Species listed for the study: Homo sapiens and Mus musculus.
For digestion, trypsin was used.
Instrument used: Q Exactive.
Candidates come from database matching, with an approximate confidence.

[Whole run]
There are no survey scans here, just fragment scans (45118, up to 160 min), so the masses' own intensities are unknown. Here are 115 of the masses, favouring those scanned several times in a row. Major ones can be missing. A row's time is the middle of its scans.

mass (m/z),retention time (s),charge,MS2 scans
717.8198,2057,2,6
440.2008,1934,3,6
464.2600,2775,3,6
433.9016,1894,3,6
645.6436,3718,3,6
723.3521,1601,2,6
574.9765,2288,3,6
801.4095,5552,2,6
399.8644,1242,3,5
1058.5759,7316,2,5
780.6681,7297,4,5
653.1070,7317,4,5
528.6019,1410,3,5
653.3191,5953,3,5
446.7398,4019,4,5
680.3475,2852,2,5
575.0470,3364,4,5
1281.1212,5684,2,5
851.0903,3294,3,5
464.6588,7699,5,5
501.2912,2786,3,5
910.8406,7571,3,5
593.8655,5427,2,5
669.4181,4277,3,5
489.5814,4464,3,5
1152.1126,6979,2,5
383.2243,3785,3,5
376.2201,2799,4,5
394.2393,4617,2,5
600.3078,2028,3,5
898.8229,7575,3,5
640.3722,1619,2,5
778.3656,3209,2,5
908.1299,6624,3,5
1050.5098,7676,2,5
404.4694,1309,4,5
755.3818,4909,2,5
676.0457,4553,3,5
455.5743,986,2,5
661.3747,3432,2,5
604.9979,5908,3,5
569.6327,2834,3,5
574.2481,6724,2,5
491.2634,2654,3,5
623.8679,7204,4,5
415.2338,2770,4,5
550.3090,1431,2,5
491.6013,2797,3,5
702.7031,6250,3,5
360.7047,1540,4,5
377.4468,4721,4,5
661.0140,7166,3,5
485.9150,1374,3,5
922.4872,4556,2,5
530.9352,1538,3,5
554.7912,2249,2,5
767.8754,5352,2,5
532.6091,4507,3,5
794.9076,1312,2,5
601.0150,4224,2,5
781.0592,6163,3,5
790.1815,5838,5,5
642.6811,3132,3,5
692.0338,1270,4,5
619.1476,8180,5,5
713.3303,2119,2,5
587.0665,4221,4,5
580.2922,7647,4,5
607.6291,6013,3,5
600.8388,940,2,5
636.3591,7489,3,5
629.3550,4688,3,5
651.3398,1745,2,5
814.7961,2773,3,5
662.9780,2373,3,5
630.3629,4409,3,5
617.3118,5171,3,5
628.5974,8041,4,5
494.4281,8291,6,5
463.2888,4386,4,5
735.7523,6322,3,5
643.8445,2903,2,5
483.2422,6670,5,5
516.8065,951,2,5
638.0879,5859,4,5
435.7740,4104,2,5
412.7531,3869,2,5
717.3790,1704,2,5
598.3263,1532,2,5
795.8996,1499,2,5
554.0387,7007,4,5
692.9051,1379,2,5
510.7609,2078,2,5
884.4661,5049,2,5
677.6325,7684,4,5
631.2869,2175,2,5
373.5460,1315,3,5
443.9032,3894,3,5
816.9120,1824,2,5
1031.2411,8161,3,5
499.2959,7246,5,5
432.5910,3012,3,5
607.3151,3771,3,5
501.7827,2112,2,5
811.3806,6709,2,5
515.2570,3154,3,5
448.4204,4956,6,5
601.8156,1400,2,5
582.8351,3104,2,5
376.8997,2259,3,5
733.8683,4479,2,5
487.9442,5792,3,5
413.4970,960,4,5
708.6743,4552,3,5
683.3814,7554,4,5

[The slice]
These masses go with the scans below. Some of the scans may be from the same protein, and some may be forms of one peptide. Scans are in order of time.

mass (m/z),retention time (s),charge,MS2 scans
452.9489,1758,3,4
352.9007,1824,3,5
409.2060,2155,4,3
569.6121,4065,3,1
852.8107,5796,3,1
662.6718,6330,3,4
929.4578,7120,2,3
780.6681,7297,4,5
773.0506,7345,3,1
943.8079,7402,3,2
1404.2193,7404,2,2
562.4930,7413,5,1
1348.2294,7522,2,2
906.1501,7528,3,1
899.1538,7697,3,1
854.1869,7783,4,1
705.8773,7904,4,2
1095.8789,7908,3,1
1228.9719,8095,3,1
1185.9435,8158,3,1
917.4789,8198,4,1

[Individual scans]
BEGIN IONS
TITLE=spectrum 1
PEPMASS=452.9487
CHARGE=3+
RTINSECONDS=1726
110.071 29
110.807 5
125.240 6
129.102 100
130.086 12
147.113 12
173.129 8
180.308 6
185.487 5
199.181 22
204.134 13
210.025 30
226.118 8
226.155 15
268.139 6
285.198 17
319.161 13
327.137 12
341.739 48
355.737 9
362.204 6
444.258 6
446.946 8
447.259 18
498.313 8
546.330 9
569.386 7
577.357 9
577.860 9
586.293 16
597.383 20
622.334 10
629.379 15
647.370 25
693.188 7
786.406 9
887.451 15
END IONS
First choice: VGRKGVITVKDGK - 0.99
Protein: 60 kDa heat shock protein, mitochondrial (HSPD1, P10809)
Assignments: 129.102 is a2, 130.086 is y1-NH3, 147.113 is y1, 204.134 is y2, 319.161 is y3, 355.737 is b7++, 446.946 is precursor-H2O+++, 447.259 is y4, 498.313 is b5, 546.330 is y5, 569.386 is a6, 577.357 is b11++, 577.860 is b11++ M+1, 597.383 is b6, 629.379 is y12++, 647.370 is y6

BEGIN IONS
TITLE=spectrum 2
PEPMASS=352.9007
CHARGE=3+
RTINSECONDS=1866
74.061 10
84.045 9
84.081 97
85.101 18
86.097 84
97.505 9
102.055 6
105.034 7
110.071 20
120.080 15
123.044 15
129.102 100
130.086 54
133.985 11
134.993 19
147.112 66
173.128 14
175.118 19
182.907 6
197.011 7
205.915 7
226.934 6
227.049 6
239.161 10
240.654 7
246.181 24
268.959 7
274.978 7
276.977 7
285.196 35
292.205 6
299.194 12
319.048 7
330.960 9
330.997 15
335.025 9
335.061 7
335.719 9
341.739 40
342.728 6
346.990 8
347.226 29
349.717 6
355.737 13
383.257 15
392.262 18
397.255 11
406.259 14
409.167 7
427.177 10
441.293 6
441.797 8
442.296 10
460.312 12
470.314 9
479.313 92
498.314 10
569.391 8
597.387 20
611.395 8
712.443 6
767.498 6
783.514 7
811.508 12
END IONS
Against scan 1, this peptide measures about 300.14 Da lighter. Recurring here: that scan's b5, b6, b7++ and y1. Moved by the same mass, divided by the ion's charge: scan 1's y5 to 246.181 (y2 here), y6 to 347.226 (y3 here), y12++ to 479.313 (y9++ here).
First choice: VGRKGVITVK - 0.99
Protein: 60 kDa heat shock protein, mitochondrial (HSPD1, P10809)
Assignments: 74.061 is y1++, 84.081 is imm(K-NH3), 86.097 is imm(L/I), 129.102 is a2, 130.086 is y1-NH3, 147.112 is y1, 240.654 is b5-H2O++, 246.181 is y2, 299.194 is b6++, 347.226 is y3, 355.737 is b7++, 397.255 is b8-H2O++, 406.259 is b8++, 441.293 is b4, 441.797 is y8-H2O++, 442.296 is y4-H2O, 460.312 is y4, 479.313 is y9++, 498.314 is b5, 569.391 is a6, 597.387 is b6, 783.514 is a8, 811.508 is b8

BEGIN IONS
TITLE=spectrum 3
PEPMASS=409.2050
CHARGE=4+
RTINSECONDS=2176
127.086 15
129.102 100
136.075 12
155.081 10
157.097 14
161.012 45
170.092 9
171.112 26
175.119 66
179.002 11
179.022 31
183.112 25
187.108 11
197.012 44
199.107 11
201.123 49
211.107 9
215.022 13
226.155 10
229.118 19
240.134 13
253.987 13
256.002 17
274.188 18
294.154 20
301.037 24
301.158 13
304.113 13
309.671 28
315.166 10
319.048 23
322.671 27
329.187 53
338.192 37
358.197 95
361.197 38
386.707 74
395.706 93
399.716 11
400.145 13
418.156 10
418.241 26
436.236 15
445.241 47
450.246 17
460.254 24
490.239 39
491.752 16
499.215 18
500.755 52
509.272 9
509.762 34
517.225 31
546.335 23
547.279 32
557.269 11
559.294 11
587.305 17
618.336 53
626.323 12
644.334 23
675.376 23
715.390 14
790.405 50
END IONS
First choice: VGGTSDVEVN[Deamidated]EKKDR - 0.99
Protein: 60 kDa heat shock protein, mitochondrial (HSPD1, P10809)
Assignments: 129.102 is a2, 157.097 is b2, 175.119 is y1, 201.123 is int VE-CO, 211.107 is int VE-H2O, 229.118 is int VE, 304.113 is int TSD, 315.166 is b4, 329.187 is y5-H2O++, 338.192 is y5++, 395.706 is y6++, 418.241 is y3, 436.236 is y7-H2O++, 445.241 is y7++, 499.215 is b6-H2O, 500.755 is y8-H2O++, 509.762 is y8++, 517.225 is b6, 546.335 is y4, 559.294 is y9++, 675.376 is y5, 790.405 is y6

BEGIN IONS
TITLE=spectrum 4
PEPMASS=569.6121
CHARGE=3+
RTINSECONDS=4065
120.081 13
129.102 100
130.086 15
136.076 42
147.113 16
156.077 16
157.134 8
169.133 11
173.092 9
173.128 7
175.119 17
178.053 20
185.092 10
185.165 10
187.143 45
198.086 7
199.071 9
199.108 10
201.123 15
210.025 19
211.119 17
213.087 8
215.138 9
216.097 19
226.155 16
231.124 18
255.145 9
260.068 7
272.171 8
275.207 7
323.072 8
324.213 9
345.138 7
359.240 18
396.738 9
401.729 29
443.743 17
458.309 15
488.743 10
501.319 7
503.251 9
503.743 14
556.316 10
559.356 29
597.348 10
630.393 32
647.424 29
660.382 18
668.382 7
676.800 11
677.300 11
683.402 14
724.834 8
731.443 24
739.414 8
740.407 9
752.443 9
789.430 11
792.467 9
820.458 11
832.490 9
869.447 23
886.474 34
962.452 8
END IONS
First choice: TNEEAGDGTTTATVLAR - 0.99
Protein: 60 kDa heat shock protein, mitochondrial (HSPD1, P10809)
Assignments: 175.119 is y1, 198.086 is b2-H2O, 199.071 is b2-NH3, 216.097 is b2, 345.138 is b3, 359.240 is y3, 458.309 is y4, 559.356 is y5, 630.393 is y6, 731.443 is y7, 832.490 is y8

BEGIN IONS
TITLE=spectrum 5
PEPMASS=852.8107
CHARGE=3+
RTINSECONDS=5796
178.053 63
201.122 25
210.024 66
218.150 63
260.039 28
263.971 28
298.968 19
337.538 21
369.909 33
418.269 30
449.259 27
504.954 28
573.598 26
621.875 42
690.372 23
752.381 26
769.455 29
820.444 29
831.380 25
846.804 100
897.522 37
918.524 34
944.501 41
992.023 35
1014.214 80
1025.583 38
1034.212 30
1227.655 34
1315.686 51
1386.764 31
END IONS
First choice: GRTVIIEQSWGSPKVTKDGVTVAK - 0.90
Protein: 60 kDa heat shock protein, mitochondrial (HSPD1, P10809)
Assignments: 201.122 is y2-NH3, 218.150 is y2, 418.269 is y4, 449.259 is b8++, 621.875 is y12++, 769.455 is b7, 846.804 is precursor-H2O+++, 897.522 is b8, 918.524 is y9, 992.023 is b18++, 1227.655 is b11

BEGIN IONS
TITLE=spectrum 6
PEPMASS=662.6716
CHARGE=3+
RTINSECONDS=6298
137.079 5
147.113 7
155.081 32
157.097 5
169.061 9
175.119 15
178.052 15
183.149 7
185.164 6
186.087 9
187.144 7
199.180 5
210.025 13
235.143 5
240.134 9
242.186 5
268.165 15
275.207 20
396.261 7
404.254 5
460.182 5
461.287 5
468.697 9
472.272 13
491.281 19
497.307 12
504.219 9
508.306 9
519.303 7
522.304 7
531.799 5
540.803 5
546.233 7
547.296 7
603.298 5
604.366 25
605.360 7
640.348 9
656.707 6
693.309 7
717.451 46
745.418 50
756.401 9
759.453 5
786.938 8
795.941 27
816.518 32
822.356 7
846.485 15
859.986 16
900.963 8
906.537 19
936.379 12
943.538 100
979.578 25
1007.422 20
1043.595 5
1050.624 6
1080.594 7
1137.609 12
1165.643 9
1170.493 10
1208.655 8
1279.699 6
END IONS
First choice: GQKCEFQDAYVLLSEKK - 0.99
Protein: 60 kDa heat shock protein, mitochondrial (HSPD1, P10809)
Assignments: 147.113 is y1, 169.061 is b2-NH3, 186.087 is b2, 275.207 is y2, 404.254 is y3, 460.182 is b8-NH3++, 468.697 is b8++, 491.281 is y4, 504.219 is b9++, 546.233 is b5, 604.366 is y5, 693.309 is b6, 717.451 is y6, 816.518 is y7, 900.963 is y15++, 936.379 is b8, 979.578 is y8, 1007.422 is b9, 1050.624 is y9, 1165.643 is y10, 1170.493 is b10

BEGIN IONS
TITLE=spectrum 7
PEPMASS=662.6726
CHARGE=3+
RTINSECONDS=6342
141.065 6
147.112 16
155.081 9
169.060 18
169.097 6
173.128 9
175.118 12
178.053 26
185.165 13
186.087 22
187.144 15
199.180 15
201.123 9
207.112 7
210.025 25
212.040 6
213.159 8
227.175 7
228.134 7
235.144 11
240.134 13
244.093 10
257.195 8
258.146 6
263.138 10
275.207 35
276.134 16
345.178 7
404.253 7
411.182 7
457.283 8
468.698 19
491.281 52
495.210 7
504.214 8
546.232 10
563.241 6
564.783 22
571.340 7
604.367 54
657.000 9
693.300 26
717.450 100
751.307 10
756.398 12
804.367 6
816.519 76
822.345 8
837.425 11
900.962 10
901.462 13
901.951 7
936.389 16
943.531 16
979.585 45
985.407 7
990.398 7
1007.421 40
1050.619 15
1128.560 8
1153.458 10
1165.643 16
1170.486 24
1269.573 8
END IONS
The same precursor as scan 6. Shared peaks include that scan's y4, y5, y6, y7, y8, y9, y10 and y15++.
First choice: GQKCEFQDAYVLLSEKK - 0.99
Protein: 60 kDa heat shock protein, mitochondrial (HSPD1, P10809)
Assignments: 147.112 is y1, 169.060 is b2-NH3, 173.128 is int LS-CO, 185.165 is int VL-CO, 186.087 is b2, 199.180 is int LL-CO, 201.123 is int LS, 213.159 is int VL, 227.175 is int LL, 235.144 is int YV-CO, 240.134 is int EK-H2O, 244.093 is int QD, 257.195 is y2-H2O, 258.146 is int EK, 263.138 is int YV, 275.207 is y2, 276.134 is int FQ, 345.178 is int SEK, 404.253 is y3, 411.182 is b7++, 468.698 is b8++, 491.281 is y4, 495.210 is b9-H2O++, 504.214 is b9++, 546.232 is b5, 604.367 is y5, 657.000 is precursor-NH3+++, 693.300 is b6, 717.450 is y6, 816.519 is y7, 900.962 is y15++, 901.462 is y15++ M+1, 936.389 is b8, 979.585 is y8, 990.398 is b9-NH3, 1007.421 is b9, 1050.619 is y9, 1153.458 is b10-NH3, 1165.643 is y10, 1170.486 is b10

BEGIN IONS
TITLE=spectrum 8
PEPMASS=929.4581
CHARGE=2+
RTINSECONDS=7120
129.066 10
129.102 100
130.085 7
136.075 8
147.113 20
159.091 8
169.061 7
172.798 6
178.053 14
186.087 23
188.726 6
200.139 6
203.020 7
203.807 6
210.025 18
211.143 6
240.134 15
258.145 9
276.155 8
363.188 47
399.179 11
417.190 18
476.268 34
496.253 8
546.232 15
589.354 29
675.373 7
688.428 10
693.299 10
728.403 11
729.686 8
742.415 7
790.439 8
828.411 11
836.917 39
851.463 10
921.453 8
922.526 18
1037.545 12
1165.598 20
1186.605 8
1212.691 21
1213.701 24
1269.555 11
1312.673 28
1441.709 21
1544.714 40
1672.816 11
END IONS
Compared with scan 6, this peptide measures about 128.09 Da lighter. The peaks in common include scan 6's b2, b5, b6 and y1. Shifted by that mass: that scan's y3 to 276.155 (y2 here), y4 to 363.188 (y3 here), y5 to 476.268 (y4 here), y6 to 589.354 (y5 here), y7 to 688.428 (y6 here).
First choice: GQKCEFQDAYVLLSEK - 0.99
Protein: 60 kDa heat shock protein, mitochondrial (HSPD1, P10809)
Assignments: 129.102 is y1-H2O, 130.085 is y1-NH3, 136.075 is imm(Y), 147.113 is y1, 169.061 is b2-NH3, 186.087 is b2, 258.145 is y2-H2O, 276.155 is y2, 363.188 is y3, 399.179 is b4-H2O, 417.190 is b4, 476.268 is y4, 546.232 is b5, 589.354 is y5, 688.428 is y6, 693.299 is b6, 828.411 is y14-NH3++, 836.917 is y14++, 922.526 is y8, 1037.545 is y9, 1165.598 is y10, 1269.555 is b11, 1312.673 is y11, 1441.709 is y12, 1544.714 is y13, 1672.816 is y14

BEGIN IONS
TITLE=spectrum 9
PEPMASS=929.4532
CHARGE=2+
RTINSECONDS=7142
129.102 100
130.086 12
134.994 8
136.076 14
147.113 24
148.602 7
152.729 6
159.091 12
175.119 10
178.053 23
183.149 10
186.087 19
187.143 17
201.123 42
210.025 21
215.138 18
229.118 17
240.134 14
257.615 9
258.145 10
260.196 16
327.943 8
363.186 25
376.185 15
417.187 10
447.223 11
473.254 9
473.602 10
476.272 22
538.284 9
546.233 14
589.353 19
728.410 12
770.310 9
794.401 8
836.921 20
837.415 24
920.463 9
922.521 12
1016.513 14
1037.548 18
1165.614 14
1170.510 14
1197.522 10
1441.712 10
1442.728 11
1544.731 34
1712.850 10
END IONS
Same precursor as scan 8 and at about the same time. The peaks in common include that scan's y4, y5, y8, y9, y10, y12, y13 and y14++.
First choice: GQKCEFQDAYVLLSEK - 0.99
Protein: 60 kDa heat shock protein, mitochondrial (HSPD1, P10809)
Assignments: 129.102 is y1-H2O, 130.086 is y1-NH3, 136.076 is imm(Y), 147.113 is y1, 186.087 is b2, 258.145 is y2-H2O, 363.186 is y3, 417.187 is b4, 476.272 is y4, 546.233 is b5, 589.353 is y5, 836.921 is y14++, 920.463 is precursor-H2O++, 922.521 is y8, 1037.548 is y9, 1165.614 is y10, 1441.712 is y12, 1544.731 is y13

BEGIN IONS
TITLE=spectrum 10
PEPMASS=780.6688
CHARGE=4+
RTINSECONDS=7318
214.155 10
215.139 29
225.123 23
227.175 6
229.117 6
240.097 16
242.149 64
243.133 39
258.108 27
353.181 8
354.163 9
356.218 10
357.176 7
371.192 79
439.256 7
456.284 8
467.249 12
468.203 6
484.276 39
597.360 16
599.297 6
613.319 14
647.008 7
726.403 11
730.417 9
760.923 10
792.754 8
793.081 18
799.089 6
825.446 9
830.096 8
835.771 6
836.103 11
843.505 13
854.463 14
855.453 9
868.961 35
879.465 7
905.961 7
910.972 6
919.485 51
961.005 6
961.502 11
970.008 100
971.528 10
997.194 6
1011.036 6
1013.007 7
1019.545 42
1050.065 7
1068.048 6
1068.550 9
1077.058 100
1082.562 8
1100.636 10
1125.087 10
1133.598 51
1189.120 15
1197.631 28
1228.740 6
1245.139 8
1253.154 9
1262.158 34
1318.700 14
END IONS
First choice: IQEIIEQLDVTTSEYEKEKLNERLAK - 0.99
Protein: 60 kDa heat shock protein, mitochondrial (HSPD1, P10809)
Assignments: 214.155 is a2, 215.139 is int EI-CO, 225.123 is b2-NH3, 227.175 is int II, 229.117 is int LD, 240.097 is int QE-H2O, 242.149 is b2, 243.133 is int EI, 258.108 is int QE, 353.181 is b3-H2O, 354.163 is b3-NH3, 356.218 is int EII, 357.176 is int QLD, 371.192 is b3, 456.284 is a4, 467.249 is b4-NH3, 484.276 is b4, 597.360 is b5, 613.319 is y15+++, 647.008 is y16+++, 726.403 is b6, 730.417 is y6, 760.923 is y12++, 825.446 is y13++, 843.505 is y7, 854.463 is b7, 868.961 is y14++, 879.465 is y22+++, 910.972 is y15-NH3++, 919.485 is y15++, 961.005 is y16-H2O++, 961.502 is y16-NH3++, 970.008 is y16++, 1011.036 is y17-NH3++, 1019.545 is y17++, 1068.048 is y18-H2O++, 1068.550 is y18-NH3++, 1077.058 is y18++, 1082.562 is b9, 1100.636 is y9, 1125.087 is y19-NH3++, 1133.598 is y19++, 1189.120 is y20-NH3++, 1197.631 is y20++, 1228.740 is y10, 1253.154 is y21-H2O++, 1262.158 is y21++, 1318.700 is y22++

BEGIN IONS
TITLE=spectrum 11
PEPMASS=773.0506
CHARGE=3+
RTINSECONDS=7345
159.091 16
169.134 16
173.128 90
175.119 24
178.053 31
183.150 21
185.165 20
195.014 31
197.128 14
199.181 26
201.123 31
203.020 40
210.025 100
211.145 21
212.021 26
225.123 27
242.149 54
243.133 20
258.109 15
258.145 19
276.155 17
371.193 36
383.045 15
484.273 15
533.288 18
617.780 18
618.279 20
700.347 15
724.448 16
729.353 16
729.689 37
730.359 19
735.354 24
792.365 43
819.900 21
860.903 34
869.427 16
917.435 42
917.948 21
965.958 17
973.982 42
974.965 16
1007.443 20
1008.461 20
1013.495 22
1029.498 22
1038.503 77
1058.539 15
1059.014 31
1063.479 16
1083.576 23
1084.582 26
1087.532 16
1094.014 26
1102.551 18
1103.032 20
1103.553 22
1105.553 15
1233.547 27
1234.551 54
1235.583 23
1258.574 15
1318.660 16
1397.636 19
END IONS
First choice: IQEIIEQLDVTTSEYEKEK with a sodium ion in place of a proton (+21.982 Da) (unlocalised) - 0.40
Protein: 60 kDa heat shock protein, mitochondrial (HSPD1, P10809), if the peptide is right
Assignments: 225.123 is b2-NH3, 242.149 is b2, 258.145 is y2-H2O, 276.155 is y2, 371.193 is b3, 484.273 is b4, 533.288 is y4, 735.354 is y18+++, 860.903 is y14++, 917.435 is y15++, 973.982 is y16++, 1029.498 is y17-H2O++, 1038.503 is y17++, 1094.014 is y18-NH3++, 1102.551 is y18++, 1235.583 is y10

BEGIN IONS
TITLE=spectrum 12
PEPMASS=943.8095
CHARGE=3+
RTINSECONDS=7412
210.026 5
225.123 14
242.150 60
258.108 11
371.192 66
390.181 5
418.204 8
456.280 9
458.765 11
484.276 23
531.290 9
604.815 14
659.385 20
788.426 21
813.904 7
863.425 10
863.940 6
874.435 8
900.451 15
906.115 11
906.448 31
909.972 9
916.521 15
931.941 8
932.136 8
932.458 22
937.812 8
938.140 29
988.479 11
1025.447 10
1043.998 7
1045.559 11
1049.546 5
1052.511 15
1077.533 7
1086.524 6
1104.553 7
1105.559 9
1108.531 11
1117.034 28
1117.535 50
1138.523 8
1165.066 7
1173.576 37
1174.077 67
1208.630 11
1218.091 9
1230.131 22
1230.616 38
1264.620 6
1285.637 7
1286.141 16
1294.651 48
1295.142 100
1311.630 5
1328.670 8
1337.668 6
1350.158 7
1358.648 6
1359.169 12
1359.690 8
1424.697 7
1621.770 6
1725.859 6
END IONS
Relative to scan 10, this peptide measures about 290.24 Da lighter. Shared peaks include that scan's b2, b3 and b4. Moved by the same mass, divided by the ion's charge: that scan's y18++ to 931.941 (y15++ here), y19++ to 988.479 (y16++ here), y20++ to 1052.511 (y17++ here), y21++ to 1117.034 (y18++ here), y22++ to 1173.576 (y19++ here).
First choice: IQEIIEQLDVTTSEYEKEKLNER, carrying a sodium ion in place of a proton (+21.982 Da) at an undetermined site - 0.90
Protein: 60 kDa heat shock protein, mitochondrial (HSPD1, P10809)
Assignments: 225.123 is b2-NH3, 242.150 is b2, 258.108 is int QE, 371.192 is b3, 418.204 is y3, 456.280 is a4, 458.765 is y7++, 484.276 is b4, 531.290 is y4, 604.815 is y9++, 659.385 is y5, 788.426 is y6, 813.904 is y13++, 863.425 is y14++, 906.115 is y22+++, 906.448 is y22+++ M+1, 916.521 is y7, 931.941 is y15++, 937.812 is precursor-H2O+++, 938.140 is precursor-NH3+++, 988.479 is y16++, 1043.998 is y17-NH3++, 1045.559 is y8, 1052.511 is y17++, 1104.553 is b9, 1105.559 is b9 M+1, 1108.531 is y18-NH3++, 1117.034 is y18++, 1117.535 is y18++ M+1, 1165.066 is y19-NH3++, 1173.576 is y19++, 1174.077 is y19++ M+1, 1208.630 is y9, 1230.131 is y20++, 1285.637 is y21-H2O++, 1286.141 is y21-NH3++, 1294.651 is y21++, 1295.142 is y21++ M+1, 1337.668 is y10, 1350.158 is y22-NH3++, 1358.648 is y22++, 1424.697 is y11, 1621.770 is b14, 1725.859 is y14

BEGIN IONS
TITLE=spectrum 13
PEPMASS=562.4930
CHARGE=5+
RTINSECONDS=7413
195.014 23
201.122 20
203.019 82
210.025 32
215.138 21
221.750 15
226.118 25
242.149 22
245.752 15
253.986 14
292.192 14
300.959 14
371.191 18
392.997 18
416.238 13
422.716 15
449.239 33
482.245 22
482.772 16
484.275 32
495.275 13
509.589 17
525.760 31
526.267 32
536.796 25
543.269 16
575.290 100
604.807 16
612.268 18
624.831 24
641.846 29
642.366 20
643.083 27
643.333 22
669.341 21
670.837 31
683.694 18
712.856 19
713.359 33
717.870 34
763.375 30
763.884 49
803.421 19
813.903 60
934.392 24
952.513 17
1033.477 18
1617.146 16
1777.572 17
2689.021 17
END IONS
First choice: IQEIIEQLDVTTSEYEKEKLNER selected as M+1 - 0.90
Protein: 60 kDa heat shock protein, mitochondrial (HSPD1, P10809)
Assignments: 242.149 is b2, 371.191 is b3, 484.275 is b4, 604.807 is y9++, 642.366 is y5-NH3, 669.341 is y10++, 712.856 is y11++, 713.359 is y11++ M+1, 763.375 is y12++, 813.903 is y13++

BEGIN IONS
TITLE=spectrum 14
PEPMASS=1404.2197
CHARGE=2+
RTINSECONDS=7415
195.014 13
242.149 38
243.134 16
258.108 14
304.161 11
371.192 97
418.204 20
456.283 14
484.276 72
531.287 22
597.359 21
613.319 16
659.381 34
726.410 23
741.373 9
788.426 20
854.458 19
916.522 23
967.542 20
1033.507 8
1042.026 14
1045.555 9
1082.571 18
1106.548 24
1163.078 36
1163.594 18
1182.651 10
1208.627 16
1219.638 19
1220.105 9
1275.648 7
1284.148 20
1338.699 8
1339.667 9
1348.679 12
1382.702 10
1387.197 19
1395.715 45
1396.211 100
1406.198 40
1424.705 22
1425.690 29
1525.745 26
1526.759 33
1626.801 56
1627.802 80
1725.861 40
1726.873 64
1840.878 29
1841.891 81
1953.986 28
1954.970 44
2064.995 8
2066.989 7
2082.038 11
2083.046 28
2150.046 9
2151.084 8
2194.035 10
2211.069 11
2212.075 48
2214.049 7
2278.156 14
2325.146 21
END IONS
Against scan 12, this peptide measures about 21.98 Da lighter. Recurring here: that scan's y4, y5, y6, y7, y8, y9, y11 and y14. Moved by the same mass: that scan's b9 to 1082.571.
First choice: IQEIIEQLDVTTSEYEKEKLNER - 0.99
Protein: 60 kDa heat shock protein, mitochondrial (HSPD1, P10809)
Assignments: 242.149 is b2, 243.134 is int EI, 258.108 is int QE, 304.161 is y2, 371.192 is b3, 418.204 is y3, 456.283 is a4, 484.276 is b4, 531.287 is y4, 597.359 is b5, 659.381 is y5, 726.410 is b6, 788.426 is y6, 854.458 is b7, 916.522 is y7, 967.542 is b8, 1045.555 is y8, 1082.571 is b9, 1208.627 is y9, 1395.715 is precursor-NH3++, 1396.211 is precursor-NH3++ M+1, 1424.705 is y11, 1525.745 is y12, 1526.759 is y12 M+1, 1626.801 is y13, 1627.802 is y13 M+1, 1725.861 is y14, 1726.873 is y14 M+1, 1840.878 is y15, 1953.986 is y16, 2064.995 is y17-NH3, 2082.038 is y17, 2083.046 is y17 M+1, 2194.035 is y18-NH3, 2211.069 is y18

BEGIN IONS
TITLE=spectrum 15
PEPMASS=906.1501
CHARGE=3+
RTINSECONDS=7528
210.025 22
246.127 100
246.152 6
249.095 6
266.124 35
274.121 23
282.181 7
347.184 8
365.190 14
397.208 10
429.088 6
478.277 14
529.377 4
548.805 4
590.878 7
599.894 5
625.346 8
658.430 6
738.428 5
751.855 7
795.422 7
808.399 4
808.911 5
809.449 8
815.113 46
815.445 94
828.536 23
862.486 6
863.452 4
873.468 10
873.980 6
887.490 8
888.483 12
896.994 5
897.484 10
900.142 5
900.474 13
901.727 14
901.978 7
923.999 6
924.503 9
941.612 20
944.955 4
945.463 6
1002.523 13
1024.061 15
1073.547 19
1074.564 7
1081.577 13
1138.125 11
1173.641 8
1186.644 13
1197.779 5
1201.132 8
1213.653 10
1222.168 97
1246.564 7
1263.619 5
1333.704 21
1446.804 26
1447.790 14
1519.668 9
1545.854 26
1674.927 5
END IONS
First choice: C[Carbamidomethyl]IPALDSLTPANEDQKIGIEIIKR, carrying a sodium ion in place of a proton (+21.982 Da) at an undetermined site - 0.90
Protein: 60 kDa heat shock protein, mitochondrial (HSPD1, P10809)
Assignments: 246.127 is a2, 274.121 is b2, 282.181 is int IPA, 397.208 is int PALD, 529.377 is y4, 590.878 is y10-NH3++, 658.430 is y5, 815.113 is y22+++, 815.445 is y22+++ M+1, 828.536 is y7, 873.468 is y15++, 900.142 is precursor-H2O+++, 900.474 is precursor-NH3+++, 923.999 is y16++, 924.503 is y16++ M+1, 941.612 is y8, 944.955 is b17++, 945.463 is b17++ M+1, 1024.061 is y18++, 1081.577 is y19++, 1138.125 is y20++, 1173.641 is y21++, 1197.779 is y10, 1213.653 is y22-NH3++, 1222.168 is y22++, 1446.804 is y12-NH3, 1519.668 is b14

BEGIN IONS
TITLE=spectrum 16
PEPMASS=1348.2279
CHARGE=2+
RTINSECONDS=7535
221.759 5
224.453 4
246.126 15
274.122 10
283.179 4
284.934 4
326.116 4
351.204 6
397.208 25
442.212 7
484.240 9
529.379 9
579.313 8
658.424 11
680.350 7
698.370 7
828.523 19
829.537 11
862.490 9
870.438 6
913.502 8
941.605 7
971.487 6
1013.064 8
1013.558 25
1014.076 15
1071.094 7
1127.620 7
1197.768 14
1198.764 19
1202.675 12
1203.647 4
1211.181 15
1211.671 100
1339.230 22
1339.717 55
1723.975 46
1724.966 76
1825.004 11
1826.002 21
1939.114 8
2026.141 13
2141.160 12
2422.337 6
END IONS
Compared with scan 15, the neutral mass is about 20.99 Da lighter. Recurring here: scan 15's b2, y4, y5, y7, y8 and y10. Shifted by that mass, divided by the ion's charge: scan 15's y16++ to 913.502, y18++ to 1013.558, y19++ to 1071.094, y20++ to 1127.620, y22++ to 1211.671.
First choice: C[Carbamidomethyl]IPALDSLTPAN[Deamidated]EDQKIGIEIIKR - 0.85 / C[Carbamidomethyl]IPALDSLTPANEDQ[Deamidated]KIGIEIIKR - 0.10
The doubt is over which residue is modified.
Protein: 60 kDa heat shock protein, mitochondrial (HSPD1, P10809)
Assignments under the best match: 246.126 is a2, 274.122 is b2, 397.208 is int PALD, 442.212 is b4, 484.240 is int PALDS, 529.379 is y4, 658.424 is y5, 828.523 is y7, 870.438 is b8, 913.502 is y16++, 941.605 is y8, 971.487 is b9, 1013.558 is y18++, 1071.094 is y19++, 1127.620 is y20++, 1197.768 is y10, 1198.764 is y10 M+1, 1202.675 is y22-H2O++, 1211.671 is y22++, 1339.230 is precursor-H2O++, 1339.717 is precursor-NH3++, 1724.966 is y15, 1826.002 is y16, 1939.114 is y17, 2026.141 is y18, 2141.160 is y19, 2422.337 is y22

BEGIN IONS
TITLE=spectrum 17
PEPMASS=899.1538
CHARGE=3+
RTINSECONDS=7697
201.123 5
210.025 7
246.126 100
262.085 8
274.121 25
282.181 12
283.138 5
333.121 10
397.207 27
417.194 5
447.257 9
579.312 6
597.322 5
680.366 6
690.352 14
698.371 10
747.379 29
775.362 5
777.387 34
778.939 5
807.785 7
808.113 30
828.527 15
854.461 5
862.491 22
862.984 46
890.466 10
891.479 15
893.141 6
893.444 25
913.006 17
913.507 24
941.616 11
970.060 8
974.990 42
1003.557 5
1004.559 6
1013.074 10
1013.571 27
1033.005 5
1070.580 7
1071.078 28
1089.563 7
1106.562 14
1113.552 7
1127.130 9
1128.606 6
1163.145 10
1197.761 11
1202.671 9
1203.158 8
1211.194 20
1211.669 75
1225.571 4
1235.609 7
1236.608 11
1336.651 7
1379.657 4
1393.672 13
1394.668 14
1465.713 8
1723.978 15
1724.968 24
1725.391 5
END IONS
The same neutral mass as scan 16, in a different charge state, but 3 min later. Shared peaks include that scan's y7, y8, y10, y15, y16++, y18++, y19++ and y22++.
First choice: C[Carbamidomethyl]IPALDSLTPAN[Deamidated]EDQKIGIEIIKR - 0.80
Protein: 60 kDa heat shock protein, mitochondrial (HSPD1, P10809), if the peptide is right
Assignments: 201.123 is int SL, 246.126 is a2, 274.121 is b2, 282.181 is int IPA, 397.207 is int PALD, 597.322 is int PALDSL, 778.939 is y13++, 808.113 is y22+++, 828.527 is y7, 854.461 is y15-NH3++, 862.984 is y15++, 893.141 is precursor-H2O+++, 913.507 is y16++, 941.616 is y8, 970.060 is y17++, 1004.559 is y18-H2O++, 1013.571 is y18++, 1071.078 is y19++, 1163.145 is y21++, 1197.761 is y10, 1202.671 is y22-H2O++, 1203.158 is y22-NH3++, 1211.669 is y22++, 1236.608 is b12-H2O, 1724.968 is y15

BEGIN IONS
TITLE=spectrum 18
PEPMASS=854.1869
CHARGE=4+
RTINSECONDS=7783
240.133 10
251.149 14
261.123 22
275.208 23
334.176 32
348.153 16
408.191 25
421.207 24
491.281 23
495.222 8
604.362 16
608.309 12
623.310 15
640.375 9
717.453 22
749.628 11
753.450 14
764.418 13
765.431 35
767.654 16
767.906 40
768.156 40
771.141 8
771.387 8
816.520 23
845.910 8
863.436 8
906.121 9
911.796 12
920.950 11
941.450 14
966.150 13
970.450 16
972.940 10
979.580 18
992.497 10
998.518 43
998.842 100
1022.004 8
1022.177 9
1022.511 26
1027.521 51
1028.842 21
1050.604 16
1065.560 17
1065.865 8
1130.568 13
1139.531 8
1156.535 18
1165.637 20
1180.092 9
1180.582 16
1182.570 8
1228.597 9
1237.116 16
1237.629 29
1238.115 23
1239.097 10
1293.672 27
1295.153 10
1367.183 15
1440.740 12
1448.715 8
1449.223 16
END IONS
Relative to scan 7, the neutral mass is about 1427.72 Da heavier. The peaks in common include scan 7's y2, y4, y5, y6, y7, y8, y9 and y10. Moved by the same mass, divided by the ion's charge: that scan's b8++ to 1182.570 (b20++ here).
First choice: GYISPYFINTSKGQKC[Carbamidomethyl]EFQDAYVLLSEKK - 0.99
Protein: 60 kDa heat shock protein, mitochondrial (HSPD1, P10809)
Assignments: 275.208 is y2, 334.176 is b3, 348.153 is int SPY, 408.191 is int PYF, 421.207 is b4, 491.281 is y4, 495.222 is int SPYF, 604.362 is y5, 717.453 is y6, 816.520 is y7, 911.796 is y23+++, 920.950 is y15-NH3++, 966.150 is y24+++, 979.580 is y8, 998.518 is y25+++, 1022.004 is y17++, 1027.521 is y26+++, 1050.604 is y9, 1139.531 is b10-NH3, 1165.637 is y10, 1180.092 is y20++, 1182.570 is b20++, 1228.597 is y21-NH3++, 1237.116 is y21++, 1237.629 is y21++ M+1, 1293.672 is y22++, 1367.183 is y23++, 1448.715 is y24++, 1449.223 is y24++ M+1

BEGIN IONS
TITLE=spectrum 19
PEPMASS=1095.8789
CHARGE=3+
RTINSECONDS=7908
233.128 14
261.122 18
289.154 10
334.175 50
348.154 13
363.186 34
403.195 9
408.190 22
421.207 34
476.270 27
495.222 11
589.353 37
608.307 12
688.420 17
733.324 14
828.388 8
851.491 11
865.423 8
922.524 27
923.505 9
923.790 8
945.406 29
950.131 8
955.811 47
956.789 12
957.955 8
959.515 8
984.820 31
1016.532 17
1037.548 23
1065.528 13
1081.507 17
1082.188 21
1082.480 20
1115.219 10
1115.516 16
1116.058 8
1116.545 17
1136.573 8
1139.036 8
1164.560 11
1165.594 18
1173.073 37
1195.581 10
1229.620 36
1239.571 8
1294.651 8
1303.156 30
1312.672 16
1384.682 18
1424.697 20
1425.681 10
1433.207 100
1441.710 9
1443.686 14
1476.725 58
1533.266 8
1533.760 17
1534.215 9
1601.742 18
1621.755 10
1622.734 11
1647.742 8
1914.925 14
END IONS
Against scan 18, the neutral mass is about 128.10 Da lighter. Recurring here: scan 18's b3 and b4. Moved by the same mass: scan 18's y4 to 363.186 (y3 here), y5 to 476.270 (y4 here), y6 to 589.353 (y5 here), y7 to 688.420 (y6 here), y8 to 851.491 (y7 here).
First choice: GYISPYFINTSKGQKC[Carbamidomethyl]EFQDAYVLLSEK - 0.99
Protein: 60 kDa heat shock protein, mitochondrial (HSPD1, P10809)
Assignments: 233.128 is int PY-CO, 261.122 is int PY, 334.175 is b3, 348.154 is int SPY, 363.186 is y3, 403.195 is b4-H2O, 408.190 is int PYF, 421.207 is b4, 476.270 is y4, 495.222 is int SPYF, 589.353 is y5, 688.420 is y6, 828.388 is b7, 851.491 is y7, 865.423 is y14++, 922.524 is y8, 957.955 is y16++, 984.820 is y25+++, 1037.548 is y9, 1065.528 is y18++, 1116.058 is y19++, 1164.560 is y20-NH3++, 1165.594 is y10, 1173.073 is y20++, 1229.620 is y21++, 1294.651 is y11-H2O, 1303.156 is y22++, 1312.672 is y11, 1384.682 is y23++, 1424.697 is y12-NH3, 1433.207 is y24++, 1441.710 is y12, 1476.725 is y25++, 1533.266 is y26++, 1533.760 is y26++ M+1, 1601.742 is y13, 1914.925 is y16

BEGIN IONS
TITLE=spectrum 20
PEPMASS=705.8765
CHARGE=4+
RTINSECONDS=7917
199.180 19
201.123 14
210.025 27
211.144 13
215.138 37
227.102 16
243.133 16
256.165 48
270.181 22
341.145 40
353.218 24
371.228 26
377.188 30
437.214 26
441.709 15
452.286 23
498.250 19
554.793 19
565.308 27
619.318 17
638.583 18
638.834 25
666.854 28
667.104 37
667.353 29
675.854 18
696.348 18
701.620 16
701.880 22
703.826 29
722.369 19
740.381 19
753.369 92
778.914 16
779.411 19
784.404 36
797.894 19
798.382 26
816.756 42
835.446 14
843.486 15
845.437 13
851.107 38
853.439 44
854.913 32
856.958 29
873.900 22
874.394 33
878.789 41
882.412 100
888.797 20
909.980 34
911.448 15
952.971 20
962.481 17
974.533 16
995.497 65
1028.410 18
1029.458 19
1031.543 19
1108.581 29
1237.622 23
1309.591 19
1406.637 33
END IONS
First choice: GVITVKDGKTLNDELEIIEGMKFDR - 0.99
Protein: 60 kDa heat shock protein, mitochondrial (HSPD1, P10809)
Assignments: 201.123 is int TV, 215.138 is int IT, 243.133 is int EL, 270.181 is b3, 353.218 is b4-H2O, 371.228 is b4, 377.188 is y6++, 437.214 is y3, 441.709 is y7++, 452.286 is b5-H2O, 498.250 is y8++, 554.793 is y9++, 565.308 is y4, 619.318 is y10++, 638.583 is y22++++, 638.834 is y22++++ M+1, 666.854 is y11-H2O++, 667.353 is y11-H2O++ M+1, 675.854 is y11++, 696.348 is y5, 701.620 is precursor-NH3++++, 740.381 is y12++, 753.369 is y6, 784.404 is y20+++, 797.894 is y13++, 851.107 is y22+++, 854.913 is y14++, 856.958 is b16++, 882.412 is y7, 888.797 is y23+++, 911.448 is y15++, 952.971 is y16-H2O++, 995.497 is y8, 1108.581 is y9, 1237.622 is y10

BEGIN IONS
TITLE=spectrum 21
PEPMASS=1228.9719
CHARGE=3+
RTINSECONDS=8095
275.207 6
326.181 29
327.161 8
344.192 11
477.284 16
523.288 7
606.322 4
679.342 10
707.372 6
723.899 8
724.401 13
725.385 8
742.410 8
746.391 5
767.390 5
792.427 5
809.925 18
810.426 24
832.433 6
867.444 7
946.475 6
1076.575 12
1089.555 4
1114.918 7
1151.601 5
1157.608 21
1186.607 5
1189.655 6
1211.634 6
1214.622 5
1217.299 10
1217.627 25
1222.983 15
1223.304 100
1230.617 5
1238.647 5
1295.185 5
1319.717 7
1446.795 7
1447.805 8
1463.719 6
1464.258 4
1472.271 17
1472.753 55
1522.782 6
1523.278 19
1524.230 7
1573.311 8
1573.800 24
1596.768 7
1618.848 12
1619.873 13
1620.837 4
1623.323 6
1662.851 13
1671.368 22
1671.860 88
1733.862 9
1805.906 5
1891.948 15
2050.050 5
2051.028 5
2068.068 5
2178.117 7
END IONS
First choice: QSKPVTTPEEIAQVATISAN[Deamidated]GDKEIGNIISDAMKK - 0.90
Protein: 60 kDa heat shock protein, mitochondrial (HSPD1, P10809)
Assignments: 275.207 is y2, 326.181 is b3-H2O, 327.161 is b3-NH3, 344.192 is b3, 477.284 is y4, 523.288 is b5-NH3, 679.342 is y6, 723.899 is y13++, 724.401 is b7-H2O, 725.385 is b7-NH3, 742.410 is b7, 746.391 is b14-NH3++, 792.427 is y7, 809.925 is y15++, 810.426 is y15++ M+1, 832.433 is b16-NH3++, 867.444 is y16++, 946.475 is y18++, 1076.575 is y10, 1189.655 is y11, 1222.983 is precursor-H2O+++, 1223.304 is precursor-NH3+++, 1446.795 is y13, 1447.805 is y13 M+1, 1463.719 is y28-NH3++, 1472.271 is y28++, 1522.782 is y29++, 1523.278 is y29++ M+1, 1573.311 is y30++, 1573.800 is y30++ M+1, 1618.848 is y15, 1662.851 is b16-H2O, 1671.368 is y32++, 1733.862 is y16, 1891.948 is y18, 2050.050 is b20-NH3

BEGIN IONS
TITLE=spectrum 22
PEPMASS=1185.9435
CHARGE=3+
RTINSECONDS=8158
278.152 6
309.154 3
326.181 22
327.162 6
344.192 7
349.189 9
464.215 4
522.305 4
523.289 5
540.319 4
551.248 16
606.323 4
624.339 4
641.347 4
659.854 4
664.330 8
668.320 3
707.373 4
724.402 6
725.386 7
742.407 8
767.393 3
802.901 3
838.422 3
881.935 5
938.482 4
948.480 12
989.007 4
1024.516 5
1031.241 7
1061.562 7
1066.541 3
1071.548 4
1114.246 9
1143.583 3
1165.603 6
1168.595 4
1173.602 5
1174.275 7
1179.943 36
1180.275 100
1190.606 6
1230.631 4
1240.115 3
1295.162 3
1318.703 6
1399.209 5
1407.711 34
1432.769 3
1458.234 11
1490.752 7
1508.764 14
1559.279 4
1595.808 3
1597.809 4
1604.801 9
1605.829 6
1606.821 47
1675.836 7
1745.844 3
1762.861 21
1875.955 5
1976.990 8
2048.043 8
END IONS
Against scan 21, the neutral mass is about 129.09 Da lighter. The peaks in common include that scan's b3 and b7. Moved by the same mass, divided by the ion's charge: that scan's y16 to 1604.801 (y15 here), y16++ to 802.901 (y15++ here), y18 to 1762.861 (y17 here), y18++ to 881.935 (y17++ here), y28++ to 1407.711 (y27++ here).
First choice: QSKPVTTPEEIAQVATISANGDKEIGNIISDAMK - 0.99
Protein: 60 kDa heat shock protein, mitochondrial (HSPD1, P10809)
Assignments: 278.152 is y2, 326.181 is b3-H2O, 327.162 is b3-NH3, 344.192 is b3, 349.189 is y3, 464.215 is y4, 522.305 is b5-H2O, 523.289 is b5-NH3, 540.319 is b5, 551.248 is y5, 624.339 is b6-NH3, 659.854 is y12++, 664.330 is y6, 668.320 is int PEEIAQ, 724.402 is b7-H2O, 725.386 is b7-NH3, 742.407 is b7, 802.901 is y15++, 838.422 is y16++, 881.935 is y17++, 938.482 is y18++, 948.480 is y9, 989.007 is y19++, 1024.516 is y20++, 1061.562 is y10, 1071.548 is y31+++, 1114.246 is y32+++, 1173.602 is y23++, 1179.943 is precursor-H2O+++, 1180.275 is precursor-NH3+++, 1190.606 is y11, 1318.703 is y12, 1399.209 is y27-NH3++, 1407.711 is y27++, 1458.234 is y28++, 1490.752 is y14, 1508.764 is y29++, 1595.808 is b31-NH3++, 1597.809 is y31-H2O++, 1604.801 is y15, 1606.821 is y31++, 1675.836 is y16, 1745.844 is y17-NH3, 1762.861 is y17, 1875.955 is y18, 1976.990 is y19, 2048.043 is y20

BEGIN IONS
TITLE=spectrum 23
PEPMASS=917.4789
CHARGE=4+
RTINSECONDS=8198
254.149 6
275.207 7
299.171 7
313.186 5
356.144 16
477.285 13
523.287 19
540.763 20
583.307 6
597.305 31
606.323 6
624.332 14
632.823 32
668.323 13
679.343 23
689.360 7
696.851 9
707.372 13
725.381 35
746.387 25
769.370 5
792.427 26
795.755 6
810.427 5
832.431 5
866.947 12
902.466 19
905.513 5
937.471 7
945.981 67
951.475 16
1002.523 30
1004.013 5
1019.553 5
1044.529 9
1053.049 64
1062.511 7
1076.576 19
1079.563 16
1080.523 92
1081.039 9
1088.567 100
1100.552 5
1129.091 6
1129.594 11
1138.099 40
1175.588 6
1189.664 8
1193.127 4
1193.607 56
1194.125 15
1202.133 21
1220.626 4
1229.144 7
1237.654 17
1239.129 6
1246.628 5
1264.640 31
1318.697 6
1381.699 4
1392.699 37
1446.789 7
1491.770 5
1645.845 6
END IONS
Relative to scan 21, the neutral mass is about 18.01 Da lighter. Shared peaks include scan 21's y2, y4, y6, y7, y10, y11 and y13.
First choice: [Gln->pyro-Glu]-QSKPVTTPEEIAQVATISANGDKEIGNIISDAMKK - 0.99
Protein: 60 kDa heat shock protein, mitochondrial (HSPD1, P10809)
Assignments: 275.207 is y2, 299.171 is a3, 313.186 is int SKP, 356.144 is int PEE, 477.285 is y4, 523.287 is b5, 540.763 is b10++, 597.305 is b11++, 606.323 is b6-H2O, 624.332 is b6, 632.823 is b12++, 668.323 is int PEEIAQ, 679.343 is y6, 696.851 is b13++, 707.372 is b7-H2O, 725.381 is b7, 746.387 is b14++, 792.427 is y7, 832.431 is b16++, 866.947 is y16++, 902.466 is y17++, 905.513 is y8, 937.471 is y18-NH3++, 945.981 is y18++, 951.475 is b9, 1002.523 is y19++, 1019.553 is y9, 1044.529 is b21-H2O++, 1053.049 is y20++, 1062.511 is b10-H2O, 1076.576 is y10, 1079.563 is y21-H2O++, 1080.523 is b10, 1088.567 is y21++, 1129.091 is y22-H2O++, 1129.594 is y22-NH3++, 1138.099 is y22++, 1175.588 is b11-H2O, 1189.664 is y11, 1193.127 is y23-H2O++, 1193.607 is b11, 1202.133 is y23++, 1229.144 is y24-NH3++, 1237.654 is y24++, 1246.628 is b12-H2O, 1264.640 is b12, 1318.697 is y12, 1381.699 is b27++, 1392.699 is b13, 1446.789 is y13, 1491.770 is b14, 1645.845 is b16-H2O

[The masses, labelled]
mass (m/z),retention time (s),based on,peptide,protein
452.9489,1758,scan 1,VGRKGVITVKDGK,HSPD1
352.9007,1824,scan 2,VGRKGVITVK,HSPD1
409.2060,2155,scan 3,VGGTSDVEVN[Deamidated]EKKDR,HSPD1
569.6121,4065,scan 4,TNEEAGDGTTTATVLAR,HSPD1
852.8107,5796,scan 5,GRTVIIEQSWGSPKVTKDGVTVAK,HSPD1
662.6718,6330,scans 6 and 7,GQKCEFQDAYVLLSEKK,HSPD1
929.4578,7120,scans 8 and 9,GQKCEFQDAYVLLSEK,HSPD1
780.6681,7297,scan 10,IQEIIEQLDVTTSEYEKEKLNERLAK,HSPD1
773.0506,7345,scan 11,IQEIIEQLDVTTSEYEKEK with a sodium ion in place of a proton (+21.982 Da); the site is not settled (only a guess),"HSPD1, if the peptide is right"
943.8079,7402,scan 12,IQEIIEQLDVTTSEYEKEKLNER with a sodium ion in place of a proton (+21.982 Da); the site is not settled,HSPD1
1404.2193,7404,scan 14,IQEIIEQLDVTTSEYEKEKLNER,HSPD1
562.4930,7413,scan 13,IQEIIEQLDVTTSEYEKEKLNER selected as M+1,HSPD1
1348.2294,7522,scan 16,C[Carbamidomethyl]IPALDSLTPAN[Deamidated]EDQKIGIEIIKR (site uncertain),HSPD1
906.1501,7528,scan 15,"C[Carbamidomethyl]IPALDSLTPANEDQKIGIEIIKR and a sodium ion in place of a proton (+21.982 Da), position not fixed by the fragments",HSPD1
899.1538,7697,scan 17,C[Carbamidomethyl]IPALDSLTPAN[Deamidated]EDQKIGIEIIKR (uncertain),"HSPD1, if the peptide is right"
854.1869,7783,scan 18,GYISPYFINTSKGQKC[Carbamidomethyl]EFQDAYVLLSEKK,HSPD1
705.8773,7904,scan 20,GVITVKDGKTLNDELEIIEGMKFDR,HSPD1
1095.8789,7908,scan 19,GYISPYFINTSKGQKC[Carbamidomethyl]EFQDAYVLLSEK,HSPD1
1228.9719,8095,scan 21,QSKPVTTPEEIAQVATISAN[Deamidated]GDKEIGNIISDAMKK,HSPD1
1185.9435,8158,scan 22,QSKPVTTPEEIAQVATISANGDKEIGNIISDAMK,HSPD1
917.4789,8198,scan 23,[Gln->pyro-Glu]-QSKPVTTPEEIAQVATISANGDKEIGNIISDAMKK,HSPD1

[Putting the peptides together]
- Scans 1, 2, 3, 4, 5, 6, 7, 8, 9, 10, 12, 13, 14, 15, 16, 18, 19, 20, 21, 22 and 23: 15 peptides of 60 kDa heat shock protein, mitochondrial (HSPD1, P10809). These scans cover residues 59-82, 105-121, 158-250, 371-396, 406-420 and 447-470 of its 573 residues. Scans 11 and 17 may belong here too.